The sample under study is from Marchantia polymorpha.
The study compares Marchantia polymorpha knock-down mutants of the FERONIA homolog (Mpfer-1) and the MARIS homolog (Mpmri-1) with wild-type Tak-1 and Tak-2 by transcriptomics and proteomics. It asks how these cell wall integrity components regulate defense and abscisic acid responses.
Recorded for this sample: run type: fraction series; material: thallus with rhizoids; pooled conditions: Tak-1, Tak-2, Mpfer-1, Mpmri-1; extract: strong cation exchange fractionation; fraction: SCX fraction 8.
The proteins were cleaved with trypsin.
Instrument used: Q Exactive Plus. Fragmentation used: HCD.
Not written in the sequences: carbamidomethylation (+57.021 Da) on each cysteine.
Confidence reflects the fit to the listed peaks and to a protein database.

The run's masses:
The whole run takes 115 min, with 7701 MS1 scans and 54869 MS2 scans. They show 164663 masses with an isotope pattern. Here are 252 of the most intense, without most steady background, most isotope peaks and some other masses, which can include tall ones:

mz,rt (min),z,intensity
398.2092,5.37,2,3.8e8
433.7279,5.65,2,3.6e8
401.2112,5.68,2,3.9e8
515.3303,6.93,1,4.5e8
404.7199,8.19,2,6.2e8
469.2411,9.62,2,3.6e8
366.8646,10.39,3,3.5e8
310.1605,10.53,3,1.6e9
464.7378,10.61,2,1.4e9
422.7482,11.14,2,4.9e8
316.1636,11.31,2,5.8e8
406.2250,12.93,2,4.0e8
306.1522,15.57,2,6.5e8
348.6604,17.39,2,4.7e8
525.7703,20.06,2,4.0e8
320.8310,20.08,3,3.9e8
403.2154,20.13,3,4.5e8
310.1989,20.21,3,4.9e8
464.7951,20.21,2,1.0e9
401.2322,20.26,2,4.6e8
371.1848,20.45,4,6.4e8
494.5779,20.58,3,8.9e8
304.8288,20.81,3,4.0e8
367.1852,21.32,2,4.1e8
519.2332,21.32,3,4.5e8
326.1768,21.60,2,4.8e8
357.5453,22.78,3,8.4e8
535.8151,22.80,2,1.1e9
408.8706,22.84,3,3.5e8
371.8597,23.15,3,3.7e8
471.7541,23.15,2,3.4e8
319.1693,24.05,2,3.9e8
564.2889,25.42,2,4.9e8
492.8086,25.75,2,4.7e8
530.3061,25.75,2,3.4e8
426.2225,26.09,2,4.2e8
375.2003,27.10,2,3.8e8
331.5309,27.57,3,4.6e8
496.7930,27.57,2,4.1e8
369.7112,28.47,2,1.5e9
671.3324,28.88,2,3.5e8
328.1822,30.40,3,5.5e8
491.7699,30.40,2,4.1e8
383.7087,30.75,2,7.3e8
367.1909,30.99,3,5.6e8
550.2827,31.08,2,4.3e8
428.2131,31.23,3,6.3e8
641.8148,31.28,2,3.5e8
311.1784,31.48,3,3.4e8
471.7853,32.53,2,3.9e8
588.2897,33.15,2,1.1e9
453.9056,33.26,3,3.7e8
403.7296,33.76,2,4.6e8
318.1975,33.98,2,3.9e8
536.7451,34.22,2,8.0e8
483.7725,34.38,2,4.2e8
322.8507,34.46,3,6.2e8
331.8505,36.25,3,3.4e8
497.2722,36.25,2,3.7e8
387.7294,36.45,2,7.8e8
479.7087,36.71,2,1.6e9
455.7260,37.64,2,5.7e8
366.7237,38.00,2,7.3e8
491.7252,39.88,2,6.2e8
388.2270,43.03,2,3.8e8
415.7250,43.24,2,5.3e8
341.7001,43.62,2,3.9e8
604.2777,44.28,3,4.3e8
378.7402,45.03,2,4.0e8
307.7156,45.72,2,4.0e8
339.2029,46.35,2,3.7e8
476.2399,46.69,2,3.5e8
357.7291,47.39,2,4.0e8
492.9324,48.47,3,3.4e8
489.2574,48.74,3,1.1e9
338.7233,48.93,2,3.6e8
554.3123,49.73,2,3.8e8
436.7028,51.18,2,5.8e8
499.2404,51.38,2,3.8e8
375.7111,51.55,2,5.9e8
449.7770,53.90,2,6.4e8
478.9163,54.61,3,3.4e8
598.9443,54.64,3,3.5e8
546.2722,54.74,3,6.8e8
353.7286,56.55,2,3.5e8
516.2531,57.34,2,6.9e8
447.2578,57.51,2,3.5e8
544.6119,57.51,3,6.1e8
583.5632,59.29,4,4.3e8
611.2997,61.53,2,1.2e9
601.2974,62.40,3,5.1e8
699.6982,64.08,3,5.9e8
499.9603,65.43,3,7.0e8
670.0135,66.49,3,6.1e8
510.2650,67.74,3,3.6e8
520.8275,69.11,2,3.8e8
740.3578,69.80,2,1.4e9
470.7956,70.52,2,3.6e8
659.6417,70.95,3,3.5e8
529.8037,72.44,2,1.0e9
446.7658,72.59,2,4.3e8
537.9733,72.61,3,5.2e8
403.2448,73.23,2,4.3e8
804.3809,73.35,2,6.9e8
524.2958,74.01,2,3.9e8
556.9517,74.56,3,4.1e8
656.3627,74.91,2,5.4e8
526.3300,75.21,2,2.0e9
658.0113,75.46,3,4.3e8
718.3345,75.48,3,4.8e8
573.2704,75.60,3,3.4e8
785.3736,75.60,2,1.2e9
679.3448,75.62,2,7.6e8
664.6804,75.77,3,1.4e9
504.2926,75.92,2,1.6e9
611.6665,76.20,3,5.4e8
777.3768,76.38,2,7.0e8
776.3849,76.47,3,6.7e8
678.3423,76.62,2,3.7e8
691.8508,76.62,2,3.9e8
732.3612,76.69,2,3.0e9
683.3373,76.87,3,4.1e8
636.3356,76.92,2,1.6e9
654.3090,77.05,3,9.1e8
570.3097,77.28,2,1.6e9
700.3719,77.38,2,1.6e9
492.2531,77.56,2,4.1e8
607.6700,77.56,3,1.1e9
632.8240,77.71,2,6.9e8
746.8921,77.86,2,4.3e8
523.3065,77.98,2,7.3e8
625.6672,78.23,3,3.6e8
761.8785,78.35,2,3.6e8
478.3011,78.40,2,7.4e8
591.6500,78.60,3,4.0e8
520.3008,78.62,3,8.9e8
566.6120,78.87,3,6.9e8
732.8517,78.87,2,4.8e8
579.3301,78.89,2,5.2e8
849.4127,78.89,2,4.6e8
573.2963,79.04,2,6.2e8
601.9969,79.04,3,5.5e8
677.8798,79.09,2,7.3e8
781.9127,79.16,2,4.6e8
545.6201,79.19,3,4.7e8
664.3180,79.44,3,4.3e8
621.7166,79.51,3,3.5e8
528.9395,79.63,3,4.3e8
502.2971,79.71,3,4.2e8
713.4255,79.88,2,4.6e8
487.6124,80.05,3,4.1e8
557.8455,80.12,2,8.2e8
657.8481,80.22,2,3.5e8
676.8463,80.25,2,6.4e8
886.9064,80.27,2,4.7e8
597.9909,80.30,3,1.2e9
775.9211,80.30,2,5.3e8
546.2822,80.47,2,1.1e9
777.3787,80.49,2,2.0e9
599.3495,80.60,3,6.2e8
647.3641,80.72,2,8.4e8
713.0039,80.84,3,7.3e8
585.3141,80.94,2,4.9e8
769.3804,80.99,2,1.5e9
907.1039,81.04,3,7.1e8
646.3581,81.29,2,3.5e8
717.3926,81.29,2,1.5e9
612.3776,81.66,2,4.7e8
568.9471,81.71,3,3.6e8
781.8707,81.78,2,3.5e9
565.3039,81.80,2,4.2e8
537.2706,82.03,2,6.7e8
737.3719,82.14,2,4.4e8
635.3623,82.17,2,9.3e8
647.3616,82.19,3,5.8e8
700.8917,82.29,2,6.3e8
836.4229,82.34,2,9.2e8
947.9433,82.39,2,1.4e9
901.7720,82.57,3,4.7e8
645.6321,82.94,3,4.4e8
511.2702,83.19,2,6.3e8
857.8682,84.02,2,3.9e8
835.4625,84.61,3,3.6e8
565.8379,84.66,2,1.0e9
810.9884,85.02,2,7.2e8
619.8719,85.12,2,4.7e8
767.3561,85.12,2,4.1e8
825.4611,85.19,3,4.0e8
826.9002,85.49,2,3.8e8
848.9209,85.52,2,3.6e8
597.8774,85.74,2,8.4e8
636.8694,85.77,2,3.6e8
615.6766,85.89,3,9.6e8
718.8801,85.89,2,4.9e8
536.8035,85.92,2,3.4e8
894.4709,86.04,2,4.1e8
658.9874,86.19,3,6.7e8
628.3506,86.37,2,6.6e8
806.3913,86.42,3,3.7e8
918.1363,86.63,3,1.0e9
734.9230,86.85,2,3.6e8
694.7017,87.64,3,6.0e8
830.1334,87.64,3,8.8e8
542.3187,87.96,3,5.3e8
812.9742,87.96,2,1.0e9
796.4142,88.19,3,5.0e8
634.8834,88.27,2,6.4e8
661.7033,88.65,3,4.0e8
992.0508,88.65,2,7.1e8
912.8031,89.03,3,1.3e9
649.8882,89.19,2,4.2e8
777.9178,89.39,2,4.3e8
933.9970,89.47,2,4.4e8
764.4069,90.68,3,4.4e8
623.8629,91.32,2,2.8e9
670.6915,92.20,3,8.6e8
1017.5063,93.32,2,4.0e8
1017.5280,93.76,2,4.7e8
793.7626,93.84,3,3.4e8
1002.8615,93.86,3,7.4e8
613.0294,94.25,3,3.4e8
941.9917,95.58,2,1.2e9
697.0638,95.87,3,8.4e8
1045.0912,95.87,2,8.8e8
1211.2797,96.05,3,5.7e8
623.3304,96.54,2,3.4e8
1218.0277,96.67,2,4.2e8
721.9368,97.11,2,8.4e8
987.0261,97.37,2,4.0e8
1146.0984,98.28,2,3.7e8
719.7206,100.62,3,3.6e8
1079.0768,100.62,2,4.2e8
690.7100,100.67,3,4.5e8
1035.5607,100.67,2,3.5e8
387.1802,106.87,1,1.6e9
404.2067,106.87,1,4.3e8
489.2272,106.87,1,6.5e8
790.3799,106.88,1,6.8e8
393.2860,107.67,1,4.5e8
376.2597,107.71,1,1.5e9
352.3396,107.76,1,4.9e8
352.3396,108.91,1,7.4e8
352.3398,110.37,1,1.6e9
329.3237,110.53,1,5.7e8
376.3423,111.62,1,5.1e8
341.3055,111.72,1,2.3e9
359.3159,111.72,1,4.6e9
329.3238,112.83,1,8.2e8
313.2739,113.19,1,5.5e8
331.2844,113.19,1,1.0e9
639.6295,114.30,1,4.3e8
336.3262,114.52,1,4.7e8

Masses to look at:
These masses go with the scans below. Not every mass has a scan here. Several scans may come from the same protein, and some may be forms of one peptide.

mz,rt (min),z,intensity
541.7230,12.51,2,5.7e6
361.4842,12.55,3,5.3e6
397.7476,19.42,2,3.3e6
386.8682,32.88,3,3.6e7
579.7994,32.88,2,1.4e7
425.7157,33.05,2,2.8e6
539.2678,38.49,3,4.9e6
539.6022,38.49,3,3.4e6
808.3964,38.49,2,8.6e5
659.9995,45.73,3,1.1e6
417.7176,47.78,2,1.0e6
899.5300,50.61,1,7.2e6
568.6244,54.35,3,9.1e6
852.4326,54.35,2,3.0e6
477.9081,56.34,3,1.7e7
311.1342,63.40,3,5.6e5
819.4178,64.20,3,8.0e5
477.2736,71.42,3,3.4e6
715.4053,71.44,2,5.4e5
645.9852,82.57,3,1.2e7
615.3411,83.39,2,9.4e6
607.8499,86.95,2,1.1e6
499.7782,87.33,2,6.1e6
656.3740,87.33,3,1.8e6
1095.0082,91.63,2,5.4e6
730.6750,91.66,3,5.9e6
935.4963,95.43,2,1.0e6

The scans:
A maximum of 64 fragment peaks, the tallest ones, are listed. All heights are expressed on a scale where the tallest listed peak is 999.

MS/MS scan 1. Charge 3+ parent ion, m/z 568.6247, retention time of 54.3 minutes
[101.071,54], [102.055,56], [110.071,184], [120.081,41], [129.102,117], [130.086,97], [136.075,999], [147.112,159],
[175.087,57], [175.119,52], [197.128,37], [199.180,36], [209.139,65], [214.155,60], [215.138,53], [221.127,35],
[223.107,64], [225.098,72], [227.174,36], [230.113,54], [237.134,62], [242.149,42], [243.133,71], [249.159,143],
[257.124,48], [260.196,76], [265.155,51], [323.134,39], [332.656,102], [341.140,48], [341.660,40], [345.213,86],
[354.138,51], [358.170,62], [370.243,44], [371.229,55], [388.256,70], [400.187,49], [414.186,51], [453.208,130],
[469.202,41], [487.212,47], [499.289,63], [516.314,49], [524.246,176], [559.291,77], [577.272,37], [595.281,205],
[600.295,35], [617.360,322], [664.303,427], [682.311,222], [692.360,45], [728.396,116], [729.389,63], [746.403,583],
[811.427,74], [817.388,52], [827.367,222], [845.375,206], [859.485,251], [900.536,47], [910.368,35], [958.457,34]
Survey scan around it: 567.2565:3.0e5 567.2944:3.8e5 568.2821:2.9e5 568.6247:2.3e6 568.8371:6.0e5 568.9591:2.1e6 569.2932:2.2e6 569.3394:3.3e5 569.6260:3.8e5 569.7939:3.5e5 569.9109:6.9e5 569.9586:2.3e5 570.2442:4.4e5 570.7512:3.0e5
Call: HSEVAASYIETQQLK, probability 99%
Ion assignments: 147.112 is y1+, 260.196 is y2+, 388.256 is y3+, 516.314 is y4+, 617.360 is y5+, 746.403 is y6+, 859.485 is y7+, 225.098 is b2+, 354.138 is b3+, 453.208 is b4+, 524.246 is b5+, 595.281 is b6+, 682.311 is b7+, 341.660 is b7++, 845.375 is b8+, 958.457 is b9+, 129.102 is y1-H2O+, 130.086 is y1-NH3+, 370.243 is y3-H2O+, 371.229 is y3-NH3+, 499.289 is y4-NH3+, 728.396 is y6-H2O+, 577.272 is b6-H2O+, 664.303 is b7-H2O+, 332.656 is b7-H2O++, 827.367 is b8-H2O+, 414.186 is b8-H2O++, 214.155 is internal QL-CO, 215.138 is internal IE-CO, 230.113 is internal TQ, 242.149 is internal QL, 243.133 is internal IE, 257.124 is internal QQ, 358.170 is internal TQQ, 487.212 is internal ETQQ, 101.071 is imm. Q, 102.055 is imm. E, 110.071 is imm. H, 136.075 is imm. Y

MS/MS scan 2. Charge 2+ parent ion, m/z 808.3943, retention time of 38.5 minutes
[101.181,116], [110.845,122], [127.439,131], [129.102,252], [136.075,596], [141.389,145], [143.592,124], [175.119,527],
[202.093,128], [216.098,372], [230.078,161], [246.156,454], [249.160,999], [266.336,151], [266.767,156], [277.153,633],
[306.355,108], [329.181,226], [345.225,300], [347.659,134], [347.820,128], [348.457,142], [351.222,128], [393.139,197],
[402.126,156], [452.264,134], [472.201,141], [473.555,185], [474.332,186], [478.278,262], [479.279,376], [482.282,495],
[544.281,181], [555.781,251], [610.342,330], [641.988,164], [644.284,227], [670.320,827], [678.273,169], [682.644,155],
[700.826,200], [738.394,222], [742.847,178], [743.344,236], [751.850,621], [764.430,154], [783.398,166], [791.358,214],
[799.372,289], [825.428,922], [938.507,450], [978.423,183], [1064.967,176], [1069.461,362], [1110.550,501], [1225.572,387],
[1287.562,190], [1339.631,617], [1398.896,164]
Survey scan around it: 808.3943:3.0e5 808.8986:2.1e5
Call: IYNDGDLSQQHVAR, probability 99%
Ion assignments: 175.119 is y1+, 246.156 is y2+, 345.225 is y3+, 482.282 is y4+, 610.342 is y5+, 738.394 is y6+, 825.428 is y7+, 938.507 is y8+, 1110.550 is y10+, 555.781 is y10++, 1225.572 is y11+, 1339.631 is y12+, 670.320 is y12++, 751.850 is y13++, 277.153 is b2+, 678.273 is b6+, 791.358 is b7+, 742.847 is y13-H2O++, 743.344 is y13-NH3++, 249.160 is a2+, 230.078 is internal ND, 393.139 is internal YND, 402.126 is internal NDGD, 136.075 is imm. Y
Probably co-isolated: SQIAFGHDDTPNSAR (2+, m/z 808.38): 216.098 is b2+, 329.181 is b3+, 544.281 is y5+, 1069.461 is y10+, 1287.562 is y12+

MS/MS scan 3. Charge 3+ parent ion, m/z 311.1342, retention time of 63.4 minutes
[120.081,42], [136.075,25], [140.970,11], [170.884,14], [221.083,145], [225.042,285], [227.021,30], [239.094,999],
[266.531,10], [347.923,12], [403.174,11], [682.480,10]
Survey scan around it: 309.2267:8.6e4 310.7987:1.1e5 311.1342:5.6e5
Call: no reliable match

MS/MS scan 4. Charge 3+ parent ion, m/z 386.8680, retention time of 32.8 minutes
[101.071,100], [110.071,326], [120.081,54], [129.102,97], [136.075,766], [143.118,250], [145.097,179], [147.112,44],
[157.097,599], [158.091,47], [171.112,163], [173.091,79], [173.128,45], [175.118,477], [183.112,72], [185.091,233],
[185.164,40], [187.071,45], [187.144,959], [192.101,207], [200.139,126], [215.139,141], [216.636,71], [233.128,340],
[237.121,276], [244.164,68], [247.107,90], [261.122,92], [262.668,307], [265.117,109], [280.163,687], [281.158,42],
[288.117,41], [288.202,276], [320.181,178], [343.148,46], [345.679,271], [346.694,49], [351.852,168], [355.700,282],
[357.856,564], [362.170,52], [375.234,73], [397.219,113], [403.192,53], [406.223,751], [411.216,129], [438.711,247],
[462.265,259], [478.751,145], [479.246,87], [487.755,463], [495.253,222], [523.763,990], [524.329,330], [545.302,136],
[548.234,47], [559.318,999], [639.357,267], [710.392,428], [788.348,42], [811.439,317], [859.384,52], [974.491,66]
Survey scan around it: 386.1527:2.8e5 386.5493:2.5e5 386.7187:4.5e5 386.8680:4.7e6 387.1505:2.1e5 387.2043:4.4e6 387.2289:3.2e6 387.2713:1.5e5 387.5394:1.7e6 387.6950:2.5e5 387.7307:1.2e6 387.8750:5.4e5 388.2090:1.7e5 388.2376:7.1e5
Call: SPYTADHVIR, probability 99%
Ion assignments: 175.118 is y1+, 288.202 is y2+, 524.329 is y4+, 262.668 is y4++, 639.357 is y5+, 320.181 is y5++, 710.392 is y6+, 355.700 is y6++, 811.439 is y7+, 406.223 is y7++, 487.755 is y8++, 357.856 is y9+++, 185.091 is b2+, 158.091 is y1-NH3+, 346.694 is y6-H2O++, 397.219 is y7-H2O++, 478.751 is y8-H2O++, 479.246 is y8-NH3++, 157.097 is a2+, 145.097 is internal TA-CO, 173.091 is internal TA, 187.071 is internal AD, 233.128 is internal PY-CO, 237.121 is internal YT-CO, 247.107 is internal YT-H2O, 261.122 is internal PY, 265.117 is internal YT, 288.117 is internal TAD, 362.170 is internal PYT, 548.234 is internal PYTAD, 110.071 is imm. H, 136.075 is imm. Y

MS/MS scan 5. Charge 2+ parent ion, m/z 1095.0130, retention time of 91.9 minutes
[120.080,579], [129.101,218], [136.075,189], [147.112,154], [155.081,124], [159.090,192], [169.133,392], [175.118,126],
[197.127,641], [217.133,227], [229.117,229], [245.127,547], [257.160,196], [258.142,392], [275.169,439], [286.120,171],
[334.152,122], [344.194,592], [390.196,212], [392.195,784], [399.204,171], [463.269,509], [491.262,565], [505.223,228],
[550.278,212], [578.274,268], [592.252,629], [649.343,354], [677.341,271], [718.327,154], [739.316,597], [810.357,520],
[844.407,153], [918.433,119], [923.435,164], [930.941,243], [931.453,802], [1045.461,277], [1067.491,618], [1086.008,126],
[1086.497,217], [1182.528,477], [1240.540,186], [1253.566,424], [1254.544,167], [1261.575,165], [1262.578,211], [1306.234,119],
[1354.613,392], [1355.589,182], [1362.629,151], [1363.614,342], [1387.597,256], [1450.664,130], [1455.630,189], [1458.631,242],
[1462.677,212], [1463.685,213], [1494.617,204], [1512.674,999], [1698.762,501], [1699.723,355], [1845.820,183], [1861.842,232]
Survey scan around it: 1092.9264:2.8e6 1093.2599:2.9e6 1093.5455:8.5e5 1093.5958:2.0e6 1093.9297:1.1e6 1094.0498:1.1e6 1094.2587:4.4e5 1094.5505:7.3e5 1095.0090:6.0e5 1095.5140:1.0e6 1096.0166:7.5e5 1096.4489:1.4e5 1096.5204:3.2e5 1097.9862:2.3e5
Call: VPFFWGTTADGSLAFSDDQK, probability 99%
Ion assignments: 147.112 is y1+, 275.169 is y2+, 390.196 is y3+, 505.223 is y4+, 592.252 is y5+, 739.316 is y6+, 810.357 is y7+, 923.435 is y8+, 1067.491 is y10+, 1182.528 is y11+, 1253.566 is y12+, 1354.613 is y13+, 1455.630 is y14+, 1512.674 is y15+, 1698.762 is y16+, 1845.820 is y17+, 1045.461 is y19++, 197.127 is b2+, 344.194 is b3+, 491.262 is b4+, 677.341 is b5+, 129.101 is y1-H2O+, 257.160 is y2-H2O+, 258.142 is y2-NH3+, 918.433 is b8-H2O+, 169.133 is a2+, 463.269 is a4+, 649.343 is a5+, 1086.008 is prec-H2O++, 1086.497 is prec-NH3++, 217.133 is internal PF-CO, 245.127 is internal PF, 334.152 is internal FW, 392.195 is internal PFF, 578.274 is internal PFFW, 120.080 is imm. F, 159.090 is imm. W

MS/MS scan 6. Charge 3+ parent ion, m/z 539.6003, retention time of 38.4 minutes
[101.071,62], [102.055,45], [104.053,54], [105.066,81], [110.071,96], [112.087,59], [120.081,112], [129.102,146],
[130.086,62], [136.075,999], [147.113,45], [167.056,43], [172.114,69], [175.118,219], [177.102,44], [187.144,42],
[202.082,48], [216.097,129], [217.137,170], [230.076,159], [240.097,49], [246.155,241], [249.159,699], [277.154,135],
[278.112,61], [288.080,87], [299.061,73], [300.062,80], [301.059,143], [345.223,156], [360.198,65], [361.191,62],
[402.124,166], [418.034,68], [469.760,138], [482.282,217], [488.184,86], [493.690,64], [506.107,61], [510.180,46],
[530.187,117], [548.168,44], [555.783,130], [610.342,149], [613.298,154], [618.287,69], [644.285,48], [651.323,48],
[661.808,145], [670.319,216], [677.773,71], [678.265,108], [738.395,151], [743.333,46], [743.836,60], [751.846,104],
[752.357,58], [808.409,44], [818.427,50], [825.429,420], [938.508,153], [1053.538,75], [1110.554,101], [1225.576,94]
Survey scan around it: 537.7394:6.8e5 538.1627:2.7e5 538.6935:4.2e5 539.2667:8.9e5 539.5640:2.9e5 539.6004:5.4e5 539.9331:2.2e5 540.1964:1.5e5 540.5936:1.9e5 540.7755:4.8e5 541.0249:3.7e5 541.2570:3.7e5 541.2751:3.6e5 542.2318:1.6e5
Call: IYNDGDLSQQHVAR with an M+1 precursor, probability 99%
Ion assignments: 175.118 is y1+, 246.155 is y2+, 345.223 is y3+, 482.282 is y4+, 610.342 is y5+, 738.395 is y6+, 825.429 is y7+, 938.508 is y8+, 469.760 is y8++, 1053.538 is y9+, 1110.554 is y10+, 555.783 is y10++, 1225.576 is y11+, 613.298 is y11++, 670.319 is y12++, 751.846 is y13++, 277.154 is b2+, 678.265 is b6+, 361.191 is y6-NH3++, 808.409 is y7-NH3+, 661.808 is y12-NH3++, 743.333 is y13-NH3++, 249.159 is a2+, 202.082 is internal ND-CO, 216.097 is internal SQ, 230.076 is internal ND, 278.112 is internal YN, 288.080 is internal DGD, 402.124 is internal NDGD, 101.071 is imm. Q, 110.071 is imm. H, 112.087 is imm. R-NH3, 136.075 is imm. Y, 743.836 is y13-NH3++ iso1

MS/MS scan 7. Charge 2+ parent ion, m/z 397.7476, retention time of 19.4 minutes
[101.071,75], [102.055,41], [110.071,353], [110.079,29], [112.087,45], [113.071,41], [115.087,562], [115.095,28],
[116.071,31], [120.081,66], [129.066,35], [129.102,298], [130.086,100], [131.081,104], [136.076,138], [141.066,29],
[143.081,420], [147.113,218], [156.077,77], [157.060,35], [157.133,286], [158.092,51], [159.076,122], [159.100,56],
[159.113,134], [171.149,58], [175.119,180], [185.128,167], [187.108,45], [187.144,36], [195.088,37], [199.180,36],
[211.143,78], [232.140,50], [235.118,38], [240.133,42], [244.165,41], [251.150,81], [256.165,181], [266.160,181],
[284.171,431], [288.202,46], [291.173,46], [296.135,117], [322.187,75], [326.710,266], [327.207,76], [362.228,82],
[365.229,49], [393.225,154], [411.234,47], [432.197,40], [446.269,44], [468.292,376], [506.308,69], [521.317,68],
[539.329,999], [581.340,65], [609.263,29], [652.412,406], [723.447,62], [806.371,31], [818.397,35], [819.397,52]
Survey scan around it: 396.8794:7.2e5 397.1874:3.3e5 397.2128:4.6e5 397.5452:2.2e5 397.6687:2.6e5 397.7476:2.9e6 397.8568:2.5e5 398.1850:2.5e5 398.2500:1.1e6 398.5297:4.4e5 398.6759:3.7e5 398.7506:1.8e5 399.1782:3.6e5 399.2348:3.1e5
Call: AAIAAIHK, probability 99%
Ion assignments: 147.113 is y1+, 284.171 is y2+, 468.292 is y4+, 539.329 is y5+, 652.412 is y6+, 326.710 is y6++, 723.447 is y7+, 362.228 is y7++, 143.081 is b2+, 256.165 is b3+, 129.102 is y1-H2O+, 130.086 is y1-NH3+, 266.160 is y2-H2O+, 115.087 is a2+, 157.133 is internal AI-CO, 185.128 is internal AI, 251.150 is internal IH, 322.187 is internal AIH, 393.225 is internal AAIH, 110.071 is imm. H

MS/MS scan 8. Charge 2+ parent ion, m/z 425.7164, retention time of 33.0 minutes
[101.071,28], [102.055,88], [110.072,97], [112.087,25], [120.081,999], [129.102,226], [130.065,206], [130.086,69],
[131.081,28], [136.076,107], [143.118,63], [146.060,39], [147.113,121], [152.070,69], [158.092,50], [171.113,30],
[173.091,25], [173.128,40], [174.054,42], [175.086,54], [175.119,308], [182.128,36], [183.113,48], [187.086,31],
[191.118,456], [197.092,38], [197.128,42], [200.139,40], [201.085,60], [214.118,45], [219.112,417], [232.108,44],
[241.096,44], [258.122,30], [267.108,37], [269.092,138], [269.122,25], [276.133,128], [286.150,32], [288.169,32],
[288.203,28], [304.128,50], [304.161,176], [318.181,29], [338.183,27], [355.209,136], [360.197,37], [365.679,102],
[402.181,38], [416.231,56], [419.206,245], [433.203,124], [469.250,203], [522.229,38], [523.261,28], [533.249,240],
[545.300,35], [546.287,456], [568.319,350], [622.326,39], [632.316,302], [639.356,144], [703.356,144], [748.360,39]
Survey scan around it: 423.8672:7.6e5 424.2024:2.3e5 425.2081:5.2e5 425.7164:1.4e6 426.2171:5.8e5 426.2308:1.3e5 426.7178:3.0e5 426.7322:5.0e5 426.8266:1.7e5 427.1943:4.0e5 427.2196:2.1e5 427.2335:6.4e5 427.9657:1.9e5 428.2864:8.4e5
Call: FAVNPM(ox)R, probability 99%
Ion assignments: 175.119 is y1+, 419.206 is y3+, 533.249 is y4+, 632.316 is y5+, 703.356 is y6+, 219.112 is b2+, 318.181 is b3+, 158.092 is y1-NH3+, 355.209 is y3-CH4SO+, 402.181 is y3-NH3+, 469.250 is y4-CH4SO+, 568.319 is y5-CH4SO+, 639.356 is y6-CH4SO+, 191.118 is a2+, 143.118 is internal AV-CO, 171.113 is internal AV, 214.118 is internal VN, 112.087 is imm. R-NH3, 120.081 is imm. F

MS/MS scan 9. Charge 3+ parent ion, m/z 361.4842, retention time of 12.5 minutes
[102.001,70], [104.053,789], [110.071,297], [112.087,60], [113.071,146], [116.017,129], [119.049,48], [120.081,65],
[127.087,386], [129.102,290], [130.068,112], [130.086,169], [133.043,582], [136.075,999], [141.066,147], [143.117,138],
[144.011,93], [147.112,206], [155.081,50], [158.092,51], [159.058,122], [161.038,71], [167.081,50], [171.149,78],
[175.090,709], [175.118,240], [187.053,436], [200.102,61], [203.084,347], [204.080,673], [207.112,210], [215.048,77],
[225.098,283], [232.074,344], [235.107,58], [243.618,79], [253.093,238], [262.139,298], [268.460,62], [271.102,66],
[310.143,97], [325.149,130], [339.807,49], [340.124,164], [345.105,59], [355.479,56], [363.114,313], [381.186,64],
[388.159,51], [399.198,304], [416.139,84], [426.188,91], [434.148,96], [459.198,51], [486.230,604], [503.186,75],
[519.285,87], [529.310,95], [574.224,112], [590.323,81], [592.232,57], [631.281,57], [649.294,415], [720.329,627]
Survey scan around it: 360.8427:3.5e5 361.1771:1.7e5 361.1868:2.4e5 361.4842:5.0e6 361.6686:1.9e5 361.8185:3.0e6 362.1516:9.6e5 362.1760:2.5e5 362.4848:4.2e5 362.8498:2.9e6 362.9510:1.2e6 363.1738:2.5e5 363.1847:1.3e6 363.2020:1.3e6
Call: CAMAYSHDK, probability 99%
Ion assignments: 147.112 is y1+, 262.139 is y2+, 399.198 is y3+, 200.102 is y3++, 486.230 is y4+, 243.618 is y4++, 649.294 is y5+, 325.149 is y5++, 720.329 is y6+, 426.188 is y7++, 232.074 is b2+, 363.114 is b3+, 434.148 is b4+, 129.102 is y1-H2O+, 130.086 is y1-NH3+, 381.186 is y3-H2O+, 235.107 is y4-NH3++, 631.281 is y5-H2O+, 345.105 is b3-H2O+, 416.139 is b4-H2O+, 133.043 is a1+, 204.080 is a2+, 355.479 is prec-H2O+++, 175.090 is internal AM-CO, 203.084 is internal AM, 225.098 is internal SH, 253.093 is internal HD, 340.124 is internal SHD, 388.159 is internal YSH, 459.198 is internal AYSH, 503.186 is internal YSHD, 104.053 is imm. M, 110.071 is imm. H, 136.075 is imm. Y

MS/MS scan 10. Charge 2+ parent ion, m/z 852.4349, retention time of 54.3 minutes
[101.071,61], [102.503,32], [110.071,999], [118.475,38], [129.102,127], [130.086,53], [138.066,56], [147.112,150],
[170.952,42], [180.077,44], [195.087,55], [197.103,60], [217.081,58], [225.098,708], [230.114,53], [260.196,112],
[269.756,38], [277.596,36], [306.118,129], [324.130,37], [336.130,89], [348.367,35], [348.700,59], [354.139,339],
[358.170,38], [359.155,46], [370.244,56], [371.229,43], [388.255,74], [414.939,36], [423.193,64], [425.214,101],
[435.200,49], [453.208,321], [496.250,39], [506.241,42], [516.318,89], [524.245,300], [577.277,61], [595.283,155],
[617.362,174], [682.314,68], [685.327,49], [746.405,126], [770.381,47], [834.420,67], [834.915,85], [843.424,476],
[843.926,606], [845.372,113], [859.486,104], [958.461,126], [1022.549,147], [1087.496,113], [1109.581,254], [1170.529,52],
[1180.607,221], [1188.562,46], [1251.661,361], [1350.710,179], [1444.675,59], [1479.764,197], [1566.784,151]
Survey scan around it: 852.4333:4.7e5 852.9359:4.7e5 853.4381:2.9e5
The same neutral mass as scan 1, at another charge and at about the same time. Shared peaks include that scan's b9+, y1+, y2+, y3+, y4+, y5+, y6+ and y7+.
Call: HSEVAASYIETQQLK, probability 99%
Ion assignments: 147.112 is y1+, 260.196 is y2+, 388.255 is y3+, 516.318 is y4+, 617.362 is y5+, 746.405 is y6+, 859.486 is y7+, 1022.549 is y8+, 1109.581 is y9+, 1180.607 is y10+, 1251.661 is y11+, 1350.710 is y12+, 1479.764 is y13+, 1566.784 is y14+, 225.098 is b2+, 354.139 is b3+, 453.208 is b4+, 524.245 is b5+, 595.283 is b6+, 682.314 is b7+, 845.372 is b8+, 423.193 is b8++, 958.461 is b9+, 1087.496 is b10+, 1188.562 is b11+, 1444.675 is b13+, 129.102 is y1-H2O+, 130.086 is y1-NH3+, 370.244 is y3-H2O+, 371.229 is y3-NH3+, 336.130 is b3-H2O+, 435.200 is b4-H2O+, 506.241 is b5-H2O+, 577.277 is b6-H2O+, 1170.529 is b11-H2O+, 770.381 is b14-H2O++, 197.103 is a2+, 425.214 is a4+, 496.250 is a5+, 843.424 is prec-H2O++, 843.926 is prec-NH3++, 217.081 is internal SE, 230.114 is internal TQ, 358.170 is internal TQQ, 359.155 is internal ETQ, 101.071 is imm. Q, 110.071 is imm. H

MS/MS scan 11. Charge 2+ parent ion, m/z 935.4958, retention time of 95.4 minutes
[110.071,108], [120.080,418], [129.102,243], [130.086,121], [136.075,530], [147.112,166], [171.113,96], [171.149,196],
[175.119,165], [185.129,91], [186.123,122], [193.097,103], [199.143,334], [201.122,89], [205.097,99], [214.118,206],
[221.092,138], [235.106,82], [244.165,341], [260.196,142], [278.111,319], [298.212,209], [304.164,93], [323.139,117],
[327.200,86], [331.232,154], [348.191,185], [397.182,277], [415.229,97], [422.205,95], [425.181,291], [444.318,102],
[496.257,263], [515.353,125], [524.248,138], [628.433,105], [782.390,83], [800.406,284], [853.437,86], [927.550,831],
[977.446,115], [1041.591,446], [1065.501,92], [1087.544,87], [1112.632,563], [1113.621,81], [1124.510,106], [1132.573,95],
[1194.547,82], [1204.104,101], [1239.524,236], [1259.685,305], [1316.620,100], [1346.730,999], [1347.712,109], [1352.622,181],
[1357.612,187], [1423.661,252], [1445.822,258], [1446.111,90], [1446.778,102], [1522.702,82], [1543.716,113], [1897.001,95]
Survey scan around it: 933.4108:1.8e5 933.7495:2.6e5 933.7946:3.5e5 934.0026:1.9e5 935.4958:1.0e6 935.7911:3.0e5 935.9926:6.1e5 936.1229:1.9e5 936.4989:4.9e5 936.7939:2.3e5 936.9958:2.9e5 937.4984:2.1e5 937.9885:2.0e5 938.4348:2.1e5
Call: GYGFVSFANPSDLALALK, probability 90%
Ion assignments: 147.112 is y1+, 260.196 is y2+, 331.232 is y3+, 444.318 is y4+, 515.353 is y5+, 628.433 is y6+, 927.550 is y9+, 1041.591 is y10+, 1112.632 is y11+, 1259.685 is y12+, 1346.730 is y13+, 221.092 is b2+, 278.111 is b3+, 425.181 is b4+, 524.248 is b5+, 129.102 is y1-H2O+, 130.086 is y1-NH3+, 1522.702 is b15-NH3+, 193.097 is a2+, 496.257 is a5+, 185.129 is internal LA, 205.097 is internal GF, 235.106 is internal SF, 298.212 is internal LAL, 304.164 is internal GFV, 120.080 is imm. F, 136.075 is imm. Y

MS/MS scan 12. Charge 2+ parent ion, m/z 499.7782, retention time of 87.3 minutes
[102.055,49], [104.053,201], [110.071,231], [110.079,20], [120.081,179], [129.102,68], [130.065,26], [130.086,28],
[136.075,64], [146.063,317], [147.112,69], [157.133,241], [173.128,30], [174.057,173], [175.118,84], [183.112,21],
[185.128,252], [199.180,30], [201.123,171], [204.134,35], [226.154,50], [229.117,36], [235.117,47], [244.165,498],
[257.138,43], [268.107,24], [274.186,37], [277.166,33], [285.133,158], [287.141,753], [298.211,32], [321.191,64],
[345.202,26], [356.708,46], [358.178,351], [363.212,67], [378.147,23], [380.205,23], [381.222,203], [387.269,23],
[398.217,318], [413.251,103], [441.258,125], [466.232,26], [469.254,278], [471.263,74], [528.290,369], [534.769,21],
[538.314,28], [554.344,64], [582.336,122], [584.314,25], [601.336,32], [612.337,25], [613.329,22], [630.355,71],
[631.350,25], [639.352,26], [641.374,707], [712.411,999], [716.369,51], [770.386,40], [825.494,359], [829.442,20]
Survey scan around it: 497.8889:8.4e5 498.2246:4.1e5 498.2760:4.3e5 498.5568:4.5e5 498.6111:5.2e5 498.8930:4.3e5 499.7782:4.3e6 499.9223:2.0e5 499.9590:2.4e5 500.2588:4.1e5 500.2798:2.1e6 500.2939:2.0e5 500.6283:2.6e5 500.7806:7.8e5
Call: (ac)-MLALFHPK, probability 99%
Ion assignments: 147.112 is y1+, 244.165 is y2+, 381.222 is y3+, 528.290 is y4+, 641.374 is y5+, 321.191 is y5++, 712.411 is y6+, 356.708 is y6++, 825.494 is y7+, 413.251 is y7++, 174.057 is b1+, 287.141 is b2+, 358.178 is b3+, 471.263 is b4+, 129.102 is y1-H2O+, 130.086 is y1-NH3+, 226.154 is y2-H2O+, 363.212 is y3-H2O+, 146.063 is a1+, 157.133 is internal LA-CO, 185.128 is internal LA, 235.117 is internal HP, 257.138 is internal FH-CO, 285.133 is internal FH, 298.211 is internal LAL, 398.217 is internal LFH, 469.254 is internal ALFH, 104.053 is imm. M, 110.071 is imm. H, 120.081 is imm. F

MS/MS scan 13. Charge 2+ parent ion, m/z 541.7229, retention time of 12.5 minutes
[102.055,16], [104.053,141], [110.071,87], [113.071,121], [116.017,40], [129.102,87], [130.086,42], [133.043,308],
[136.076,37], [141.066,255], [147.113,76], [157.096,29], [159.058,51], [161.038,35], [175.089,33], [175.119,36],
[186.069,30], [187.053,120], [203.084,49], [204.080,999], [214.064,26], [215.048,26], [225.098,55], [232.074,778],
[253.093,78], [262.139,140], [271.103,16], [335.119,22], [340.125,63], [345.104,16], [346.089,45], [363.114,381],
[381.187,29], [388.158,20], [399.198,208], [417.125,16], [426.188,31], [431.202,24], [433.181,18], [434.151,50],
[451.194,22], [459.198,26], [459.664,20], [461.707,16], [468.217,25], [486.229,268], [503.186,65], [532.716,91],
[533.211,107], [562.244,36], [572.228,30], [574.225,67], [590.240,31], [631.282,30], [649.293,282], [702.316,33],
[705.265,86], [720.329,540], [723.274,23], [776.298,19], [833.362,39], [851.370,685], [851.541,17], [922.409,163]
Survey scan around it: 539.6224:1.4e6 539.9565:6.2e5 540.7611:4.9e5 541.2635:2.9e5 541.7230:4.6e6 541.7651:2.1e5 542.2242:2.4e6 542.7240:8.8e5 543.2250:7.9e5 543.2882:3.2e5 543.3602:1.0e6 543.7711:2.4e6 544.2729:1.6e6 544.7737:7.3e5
Same neutral mass as scan 9, in a different charge state and at about the same time. The peaks in common include scan 9's b4+, y1+, y2+, y3+, y4+, y5+, y6+ and y7++.
Call: CAMAYSHDK, probability 99%
Ion assignments: 147.113 is y1+, 262.139 is y2+, 399.198 is y3+, 486.229 is y4+, 649.293 is y5+, 720.329 is y6+, 851.370 is y7+, 426.188 is y7++, 922.409 is y8+, 461.707 is y8++, 232.074 is b2+, 363.114 is b3+, 434.151 is b4+, 129.102 is y1-H2O+, 130.086 is y1-NH3+, 381.187 is y3-H2O+, 468.217 is y4-H2O+, 631.282 is y5-H2O+, 702.316 is y6-H2O+, 833.362 is y7-H2O+, 214.064 is b2-H2O+, 345.104 is b3-H2O+, 459.664 is b8-H2O++, 133.043 is a1+, 204.080 is a2+, 335.119 is a3+, 532.716 is prec-H2O++, 533.211 is prec-NH3++, 175.089 is internal AM-CO, 203.084 is internal AM, 225.098 is internal SH, 253.093 is internal HD, 340.125 is internal SHD, 388.158 is internal YSH, 459.198 is internal AYSH, 503.186 is internal YSHD, 104.053 is imm. M, 110.071 is imm. H, 136.076 is imm. Y

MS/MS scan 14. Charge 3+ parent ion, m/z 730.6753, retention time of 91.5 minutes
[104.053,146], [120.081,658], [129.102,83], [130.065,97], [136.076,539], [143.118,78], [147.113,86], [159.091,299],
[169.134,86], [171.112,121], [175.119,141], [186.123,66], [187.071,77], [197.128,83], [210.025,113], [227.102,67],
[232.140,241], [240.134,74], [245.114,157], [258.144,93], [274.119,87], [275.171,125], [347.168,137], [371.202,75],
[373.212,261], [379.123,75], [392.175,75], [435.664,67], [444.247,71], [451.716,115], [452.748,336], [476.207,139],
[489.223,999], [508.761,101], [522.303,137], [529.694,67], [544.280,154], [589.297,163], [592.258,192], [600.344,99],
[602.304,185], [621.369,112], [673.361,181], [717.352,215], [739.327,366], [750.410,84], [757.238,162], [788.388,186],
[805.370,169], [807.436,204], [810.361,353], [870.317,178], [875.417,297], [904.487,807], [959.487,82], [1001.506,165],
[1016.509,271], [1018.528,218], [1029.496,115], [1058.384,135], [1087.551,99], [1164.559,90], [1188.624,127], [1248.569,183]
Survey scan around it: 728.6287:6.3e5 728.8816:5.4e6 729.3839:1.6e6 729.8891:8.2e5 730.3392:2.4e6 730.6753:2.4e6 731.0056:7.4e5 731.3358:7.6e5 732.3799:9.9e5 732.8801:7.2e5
Call: VPFFWGTTADGSLAFSDDQK with an M+1 precursor, probability 90%
Ion assignments: 147.113 is y1+, 275.171 is y2+, 592.258 is y5+, 739.327 is y6+, 810.361 is y7+, 197.128 is b2+, 129.102 is y1-H2O+, 258.144 is y2-NH3+, 1248.569 is b12-H2O+, 169.134 is a2+, 120.081 is imm. F, 159.091 is imm. W

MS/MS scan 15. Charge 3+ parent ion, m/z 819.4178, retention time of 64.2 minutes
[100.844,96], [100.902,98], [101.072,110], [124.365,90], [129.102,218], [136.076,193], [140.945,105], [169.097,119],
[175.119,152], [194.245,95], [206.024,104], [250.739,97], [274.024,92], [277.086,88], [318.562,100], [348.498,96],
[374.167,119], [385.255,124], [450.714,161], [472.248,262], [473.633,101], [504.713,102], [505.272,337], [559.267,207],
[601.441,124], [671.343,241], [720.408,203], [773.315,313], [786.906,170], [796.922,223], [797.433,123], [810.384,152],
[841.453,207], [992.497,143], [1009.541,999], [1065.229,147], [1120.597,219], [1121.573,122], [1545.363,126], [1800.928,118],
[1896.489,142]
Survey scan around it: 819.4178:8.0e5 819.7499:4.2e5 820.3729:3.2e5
Call: not identified

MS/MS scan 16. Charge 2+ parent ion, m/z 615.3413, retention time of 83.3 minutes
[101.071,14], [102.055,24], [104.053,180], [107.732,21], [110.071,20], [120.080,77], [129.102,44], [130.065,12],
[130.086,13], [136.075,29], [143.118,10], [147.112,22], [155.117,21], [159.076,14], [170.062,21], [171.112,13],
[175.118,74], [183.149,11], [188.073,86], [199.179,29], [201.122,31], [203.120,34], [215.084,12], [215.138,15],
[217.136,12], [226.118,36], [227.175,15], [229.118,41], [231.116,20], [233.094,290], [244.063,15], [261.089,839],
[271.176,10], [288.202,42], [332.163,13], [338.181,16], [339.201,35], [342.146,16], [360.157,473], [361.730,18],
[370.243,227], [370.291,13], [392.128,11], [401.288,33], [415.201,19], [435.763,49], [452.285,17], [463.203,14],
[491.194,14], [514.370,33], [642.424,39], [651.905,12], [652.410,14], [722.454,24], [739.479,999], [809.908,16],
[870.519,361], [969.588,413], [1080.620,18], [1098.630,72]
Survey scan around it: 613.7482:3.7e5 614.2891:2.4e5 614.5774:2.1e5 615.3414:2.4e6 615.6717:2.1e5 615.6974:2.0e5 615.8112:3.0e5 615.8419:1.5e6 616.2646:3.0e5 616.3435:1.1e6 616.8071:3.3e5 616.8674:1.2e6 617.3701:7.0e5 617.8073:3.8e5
Call: MEVMPQLIIR, probability 99%
Ion assignments: 175.118 is y1+, 288.202 is y2+, 401.288 is y3+, 514.370 is y4+, 642.424 is y5+, 739.479 is y6+, 370.243 is y6++, 870.519 is y7+, 435.763 is y7++, 969.588 is y8+, 1098.630 is y9+, 261.089 is b2+, 360.157 is b3+, 491.194 is b4+, 271.176 is y2-NH3+, 722.454 is y6-NH3+, 361.730 is y6-NH3++, 1080.620 is y9-H2O+, 342.146 is b3-H2O+, 233.094 is a2+, 332.163 is a3+, 463.203 is a4+, 199.179 is internal LI-CO, 201.122 is internal EV-CO, 203.120 is internal VM-CO, 226.118 is internal PQ, 227.175 is internal LI, 229.118 is internal EV, 231.116 is internal VM, 339.201 is internal PQL, 452.285 is internal PQLI, 101.071 is imm. Q, 102.055 is imm. E, 104.053 is imm. M

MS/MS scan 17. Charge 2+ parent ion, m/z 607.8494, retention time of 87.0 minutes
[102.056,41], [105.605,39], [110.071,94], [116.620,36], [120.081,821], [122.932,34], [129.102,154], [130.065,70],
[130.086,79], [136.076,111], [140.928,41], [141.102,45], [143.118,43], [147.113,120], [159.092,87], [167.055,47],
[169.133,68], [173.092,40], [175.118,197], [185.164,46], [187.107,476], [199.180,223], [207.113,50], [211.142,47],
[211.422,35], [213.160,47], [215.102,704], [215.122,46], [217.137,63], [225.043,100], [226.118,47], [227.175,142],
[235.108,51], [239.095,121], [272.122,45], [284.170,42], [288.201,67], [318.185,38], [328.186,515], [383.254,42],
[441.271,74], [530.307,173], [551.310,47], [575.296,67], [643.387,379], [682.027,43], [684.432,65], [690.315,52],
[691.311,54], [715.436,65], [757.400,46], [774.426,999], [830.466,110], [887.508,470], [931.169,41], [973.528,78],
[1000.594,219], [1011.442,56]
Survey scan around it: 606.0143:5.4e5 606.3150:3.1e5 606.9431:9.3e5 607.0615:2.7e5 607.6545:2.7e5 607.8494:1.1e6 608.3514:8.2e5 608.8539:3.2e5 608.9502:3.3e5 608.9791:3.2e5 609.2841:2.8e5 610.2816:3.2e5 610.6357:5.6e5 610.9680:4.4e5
Call: DVLIMLNQIR, probability 99%
Ion assignments: 175.118 is y1+, 288.201 is y2+, 530.307 is y4+, 643.387 is y5+, 774.426 is y6+, 887.508 is y7+, 1000.594 is y8+, 215.102 is b2+, 328.186 is b3+, 441.271 is b4+, 757.400 is y6-NH3+, 187.107 is a2+, 185.164 is internal VL-CO, 199.180 is internal LI-CO, 213.160 is internal VL, 227.175 is internal LI

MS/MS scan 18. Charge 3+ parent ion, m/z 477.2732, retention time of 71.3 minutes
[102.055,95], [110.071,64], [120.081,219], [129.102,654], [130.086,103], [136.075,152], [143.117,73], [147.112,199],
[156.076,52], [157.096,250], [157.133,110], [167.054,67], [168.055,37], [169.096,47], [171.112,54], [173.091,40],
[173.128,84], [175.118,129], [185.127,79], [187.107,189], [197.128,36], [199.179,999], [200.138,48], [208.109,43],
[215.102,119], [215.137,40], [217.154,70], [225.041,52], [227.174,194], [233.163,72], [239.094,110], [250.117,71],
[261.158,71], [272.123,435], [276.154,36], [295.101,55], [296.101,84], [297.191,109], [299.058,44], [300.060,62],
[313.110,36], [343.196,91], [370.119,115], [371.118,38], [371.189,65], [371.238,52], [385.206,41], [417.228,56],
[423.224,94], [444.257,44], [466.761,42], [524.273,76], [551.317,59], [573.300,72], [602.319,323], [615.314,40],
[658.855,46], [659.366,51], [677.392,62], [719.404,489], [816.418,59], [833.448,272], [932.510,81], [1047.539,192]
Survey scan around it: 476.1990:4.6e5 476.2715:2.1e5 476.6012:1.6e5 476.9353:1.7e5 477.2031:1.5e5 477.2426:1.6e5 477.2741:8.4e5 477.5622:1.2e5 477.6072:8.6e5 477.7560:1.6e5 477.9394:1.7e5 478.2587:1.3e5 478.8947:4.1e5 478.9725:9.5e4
Call: IIGVDVNPAKFEK, probability 99%
Ion assignments: 147.112 is y1+, 276.154 is y2+, 423.224 is y3+, 551.317 is y4+, 719.404 is y6+, 833.448 is y7+, 417.228 is y7++, 932.510 is y8+, 466.761 is y8++, 1047.539 is y9+, 524.273 is y9++, 602.319 is y11++, 658.855 is y12++, 227.174 is b2+, 129.102 is y1-H2O+, 130.086 is y1-NH3+, 816.418 is y7-NH3+, 199.179 is a2+, 143.117 is internal IG-CO, 157.096 is internal GV, 169.096 is internal PA, 171.112 is internal IG, 187.107 is internal VD-CO, 200.138 is internal AK, 215.102 is internal VD, 272.123 is internal GVD, 297.191 is internal PAK, 371.189 is internal GVDV, 385.206 is internal IGVD, 444.257 is internal PAKF, 573.300 is internal PAKFE, 102.055 is imm. E, 120.081 is imm. F

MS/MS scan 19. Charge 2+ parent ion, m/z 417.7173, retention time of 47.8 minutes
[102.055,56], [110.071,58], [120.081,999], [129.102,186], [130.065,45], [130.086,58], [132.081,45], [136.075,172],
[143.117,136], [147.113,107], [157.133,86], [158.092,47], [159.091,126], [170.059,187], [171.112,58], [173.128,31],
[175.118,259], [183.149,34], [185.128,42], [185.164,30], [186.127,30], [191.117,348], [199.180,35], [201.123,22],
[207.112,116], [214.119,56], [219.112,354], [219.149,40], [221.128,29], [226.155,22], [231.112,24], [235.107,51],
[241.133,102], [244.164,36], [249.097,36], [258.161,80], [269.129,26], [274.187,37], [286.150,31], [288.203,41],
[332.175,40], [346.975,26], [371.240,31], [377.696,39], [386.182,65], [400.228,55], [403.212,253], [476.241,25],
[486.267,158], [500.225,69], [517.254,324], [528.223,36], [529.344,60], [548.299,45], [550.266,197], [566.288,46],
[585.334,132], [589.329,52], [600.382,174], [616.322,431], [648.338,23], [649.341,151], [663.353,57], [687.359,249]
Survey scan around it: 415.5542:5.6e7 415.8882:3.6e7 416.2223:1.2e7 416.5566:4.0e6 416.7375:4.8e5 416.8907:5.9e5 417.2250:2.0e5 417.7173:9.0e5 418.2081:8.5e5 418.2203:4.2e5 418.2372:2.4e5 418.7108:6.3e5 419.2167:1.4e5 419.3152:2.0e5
Relative to scan 8, this peptide measures about 16.00 Da lighter. The peaks in common include scan 8's b2+ and y1+. Moved by the same mass: that scan's y3+ to 403.212, y4+ to 517.254, y5+ to 616.322, y6+ to 687.359.
Call: FAVNPMR, probability 99%
Ion assignments: 175.118 is y1+, 403.212 is y3+, 517.254 is y4+, 616.322 is y5+, 687.359 is y6+, 219.112 is b2+, 158.092 is y1-NH3+, 386.182 is y3-NH3+, 500.225 is y4-NH3+, 191.117 is a2+, 143.117 is internal AV-CO, 171.112 is internal AV, 214.119 is internal VN, 120.081 is imm. F

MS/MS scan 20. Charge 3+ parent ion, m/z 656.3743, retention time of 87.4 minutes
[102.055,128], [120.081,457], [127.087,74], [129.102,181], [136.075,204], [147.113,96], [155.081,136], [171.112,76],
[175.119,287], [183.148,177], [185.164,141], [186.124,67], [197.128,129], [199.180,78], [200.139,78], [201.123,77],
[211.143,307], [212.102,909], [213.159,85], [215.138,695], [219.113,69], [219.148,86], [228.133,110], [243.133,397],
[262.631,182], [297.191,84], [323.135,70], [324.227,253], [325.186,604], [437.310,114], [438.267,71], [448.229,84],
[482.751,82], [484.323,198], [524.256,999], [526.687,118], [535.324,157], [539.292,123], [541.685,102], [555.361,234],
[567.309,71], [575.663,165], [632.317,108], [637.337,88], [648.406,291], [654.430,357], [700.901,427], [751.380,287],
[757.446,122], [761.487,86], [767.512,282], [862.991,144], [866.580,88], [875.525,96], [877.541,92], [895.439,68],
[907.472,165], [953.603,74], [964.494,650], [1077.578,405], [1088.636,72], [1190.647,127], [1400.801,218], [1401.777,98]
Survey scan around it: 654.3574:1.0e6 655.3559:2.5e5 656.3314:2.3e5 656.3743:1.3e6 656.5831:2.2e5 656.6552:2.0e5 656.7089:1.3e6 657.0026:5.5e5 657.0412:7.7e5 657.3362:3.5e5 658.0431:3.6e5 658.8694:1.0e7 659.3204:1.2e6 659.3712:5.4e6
Call: LEPNLPLIIGGVNIPHDR, probability 99%
Ion assignments: 175.119 is y1+, 524.256 is y4+, 262.631 is y4++, 637.337 is y5+, 751.380 is y6+, 907.472 is y8+, 964.494 is y9+, 482.751 is y9++, 1077.578 is y10+, 539.292 is y10++, 1190.647 is y11+, 1400.801 is y13+, 700.901 is y13++, 757.446 is y14++, 862.991 is y16++, 575.663 is y16+++, 243.133 is b2+, 567.309 is b5+, 215.138 is a2+, 171.112 is internal IG, 183.148 is internal LP-CO, 200.139 is internal NL-CO, 211.143 is internal LP, 212.102 is internal PN, 228.133 is internal NL, 324.227 is internal LPL, 325.186 is internal PNL, 437.310 is internal LPLI, 438.267 is internal NLPL, 535.324 is internal PNLPL, 648.406 is internal PNLPLI, 102.055 is imm. E

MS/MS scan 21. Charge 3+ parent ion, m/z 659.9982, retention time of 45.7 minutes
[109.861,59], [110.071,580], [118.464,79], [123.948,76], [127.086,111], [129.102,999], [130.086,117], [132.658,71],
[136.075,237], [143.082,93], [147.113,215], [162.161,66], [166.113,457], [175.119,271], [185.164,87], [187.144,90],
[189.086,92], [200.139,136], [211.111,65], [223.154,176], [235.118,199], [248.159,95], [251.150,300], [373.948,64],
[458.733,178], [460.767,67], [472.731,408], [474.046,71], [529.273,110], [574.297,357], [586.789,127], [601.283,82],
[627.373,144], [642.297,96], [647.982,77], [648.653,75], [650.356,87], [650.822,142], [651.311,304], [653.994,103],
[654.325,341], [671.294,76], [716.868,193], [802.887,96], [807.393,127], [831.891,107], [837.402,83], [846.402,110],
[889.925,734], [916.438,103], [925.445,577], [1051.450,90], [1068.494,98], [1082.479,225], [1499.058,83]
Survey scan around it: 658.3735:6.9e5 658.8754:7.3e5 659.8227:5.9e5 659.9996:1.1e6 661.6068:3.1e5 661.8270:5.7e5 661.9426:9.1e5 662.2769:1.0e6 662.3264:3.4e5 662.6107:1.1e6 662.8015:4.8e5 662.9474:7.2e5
Call: KASSGDAVDATSISLEDRR, probability 90%
Ion assignments: 175.119 is y1+, 166.113 is y2++, 574.297 is y10++, 716.868 is y13++, 802.887 is y15++, 846.402 is y16++, 889.925 is y17++, 925.445 is y18++, 200.139 is b2+, 837.402 is y16-H2O++, 916.438 is y18-H2O++, 653.994 is prec-H2O+++, 654.325 is prec-NH3+++

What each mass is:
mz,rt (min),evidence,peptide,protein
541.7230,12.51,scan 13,CAMAYSHDK,DUF3700 domain-containing protein (A0A176WNU6)
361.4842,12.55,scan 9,CAMAYSHDK,DUF3700 domain-containing protein (A0A176WNU6)
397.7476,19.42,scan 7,AAIAAIHK,Nucleolar complex-associated protein 3 N-terminal domain-containing protein (A0A176W5M6)
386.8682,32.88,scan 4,SPYTADHVIR,DUF3700 domain-containing protein (A0A176WNU6)
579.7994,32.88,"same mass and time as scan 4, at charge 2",SPYTADHVIR,DUF3700 domain-containing protein (A0A176WNU6)
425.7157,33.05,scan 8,FAVNPM(ox)R,Alcohol dehydrogenase 1 (A0A176VIF3)
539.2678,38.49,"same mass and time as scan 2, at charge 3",IYNDGDLSQQHVAR,Nucleolar complex-associated protein 3 N-terminal domain-containing protein (A0A176W5M6)
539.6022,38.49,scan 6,IYNDGDLSQQHVAR with an M+1 precursor,Nucleolar complex-associated protein 3 N-terminal domain-containing protein (A0A176W5M6)
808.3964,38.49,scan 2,IYNDGDLSQQHVAR,Nucleolar complex-associated protein 3 N-terminal domain-containing protein (A0A176W5M6)
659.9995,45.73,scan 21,KASSGDAVDATSISLEDRR,Nucleolar complex-associated protein 3 N-terminal domain-containing protein (A0A176W5M6)
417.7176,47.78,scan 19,FAVNPMR,Alcohol dehydrogenase 1 (A0A176VIF3)
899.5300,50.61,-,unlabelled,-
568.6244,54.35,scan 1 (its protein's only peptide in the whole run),HSEVAASYIETQQLK,LisH domain-containing protein (A0AAF6AQC2) (rests on one peptide)
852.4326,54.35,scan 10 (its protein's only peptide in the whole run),HSEVAASYIETQQLK,LisH domain-containing protein (A0AAF6AQC2) (rests on one peptide)
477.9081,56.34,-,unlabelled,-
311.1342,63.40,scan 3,unlabelled,-
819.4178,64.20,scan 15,unlabelled,-
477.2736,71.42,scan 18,IIGVDVNPAKFEK,Alcohol dehydrogenase 1 (A0A176VIF3)
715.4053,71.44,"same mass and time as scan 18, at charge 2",IIGVDVNPAKFEK,Alcohol dehydrogenase 1 (A0A176VIF3)
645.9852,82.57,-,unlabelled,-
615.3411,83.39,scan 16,MEVMPQLIIR,Alcohol dehydrogenase 1 (A0A176VIF3)
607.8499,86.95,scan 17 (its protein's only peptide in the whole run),DVLIMLNQIR,Protein kinase domain-containing protein (A0A176VQD0) (rests on one peptide)
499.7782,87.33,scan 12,(ac)-MLALFHPK,DUF3700 domain-containing protein (A0A176WNU6)
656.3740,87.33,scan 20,LEPNLPLIIGGVNIPHDR,"2-C-methyl-D-erythritol 2,4-cyclodiphosphate synthase (A0A176WMG4)"
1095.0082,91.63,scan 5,VPFFWGTTADGSLAFSDDQK,DUF3700 domain-containing protein (A0A176WNU6)
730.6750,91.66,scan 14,VPFFWGTTADGSLAFSDDQK with an M+1 precursor,DUF3700 domain-containing protein (A0A176WNU6)
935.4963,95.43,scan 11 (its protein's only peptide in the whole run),GYGFVSFANPSDLALALK,RRM domain-containing protein (A0A176VXT8) (rests on one peptide)

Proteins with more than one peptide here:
- Scans 2, 6, 7 and 21: 3 peptides of Nucleolar complex-associated protein 3 N-terminal domain-containing protein (AXG93_2490s1290, A0A176W5M6). These scans cover residues 128-146, 856-863 and 1052-1065 of its 1140 residues.
- Scans 4, 5, 9, 12, 13 and 14: 4 peptides of DUF3700 domain-containing protein (AXG93_1593s1030, A0A176WNU6). These scans cover residues 1-8, 52-60, 116-125 and 153-172 of its 253 residues.
- Scans 8, 16, 18 and 19: 3 peptides of Alcohol dehydrogenase 1 (AXG93_960s1330, A0A176VIF3). These scans cover residues 102-108, 207-219 and 290-299 of its 341 residues.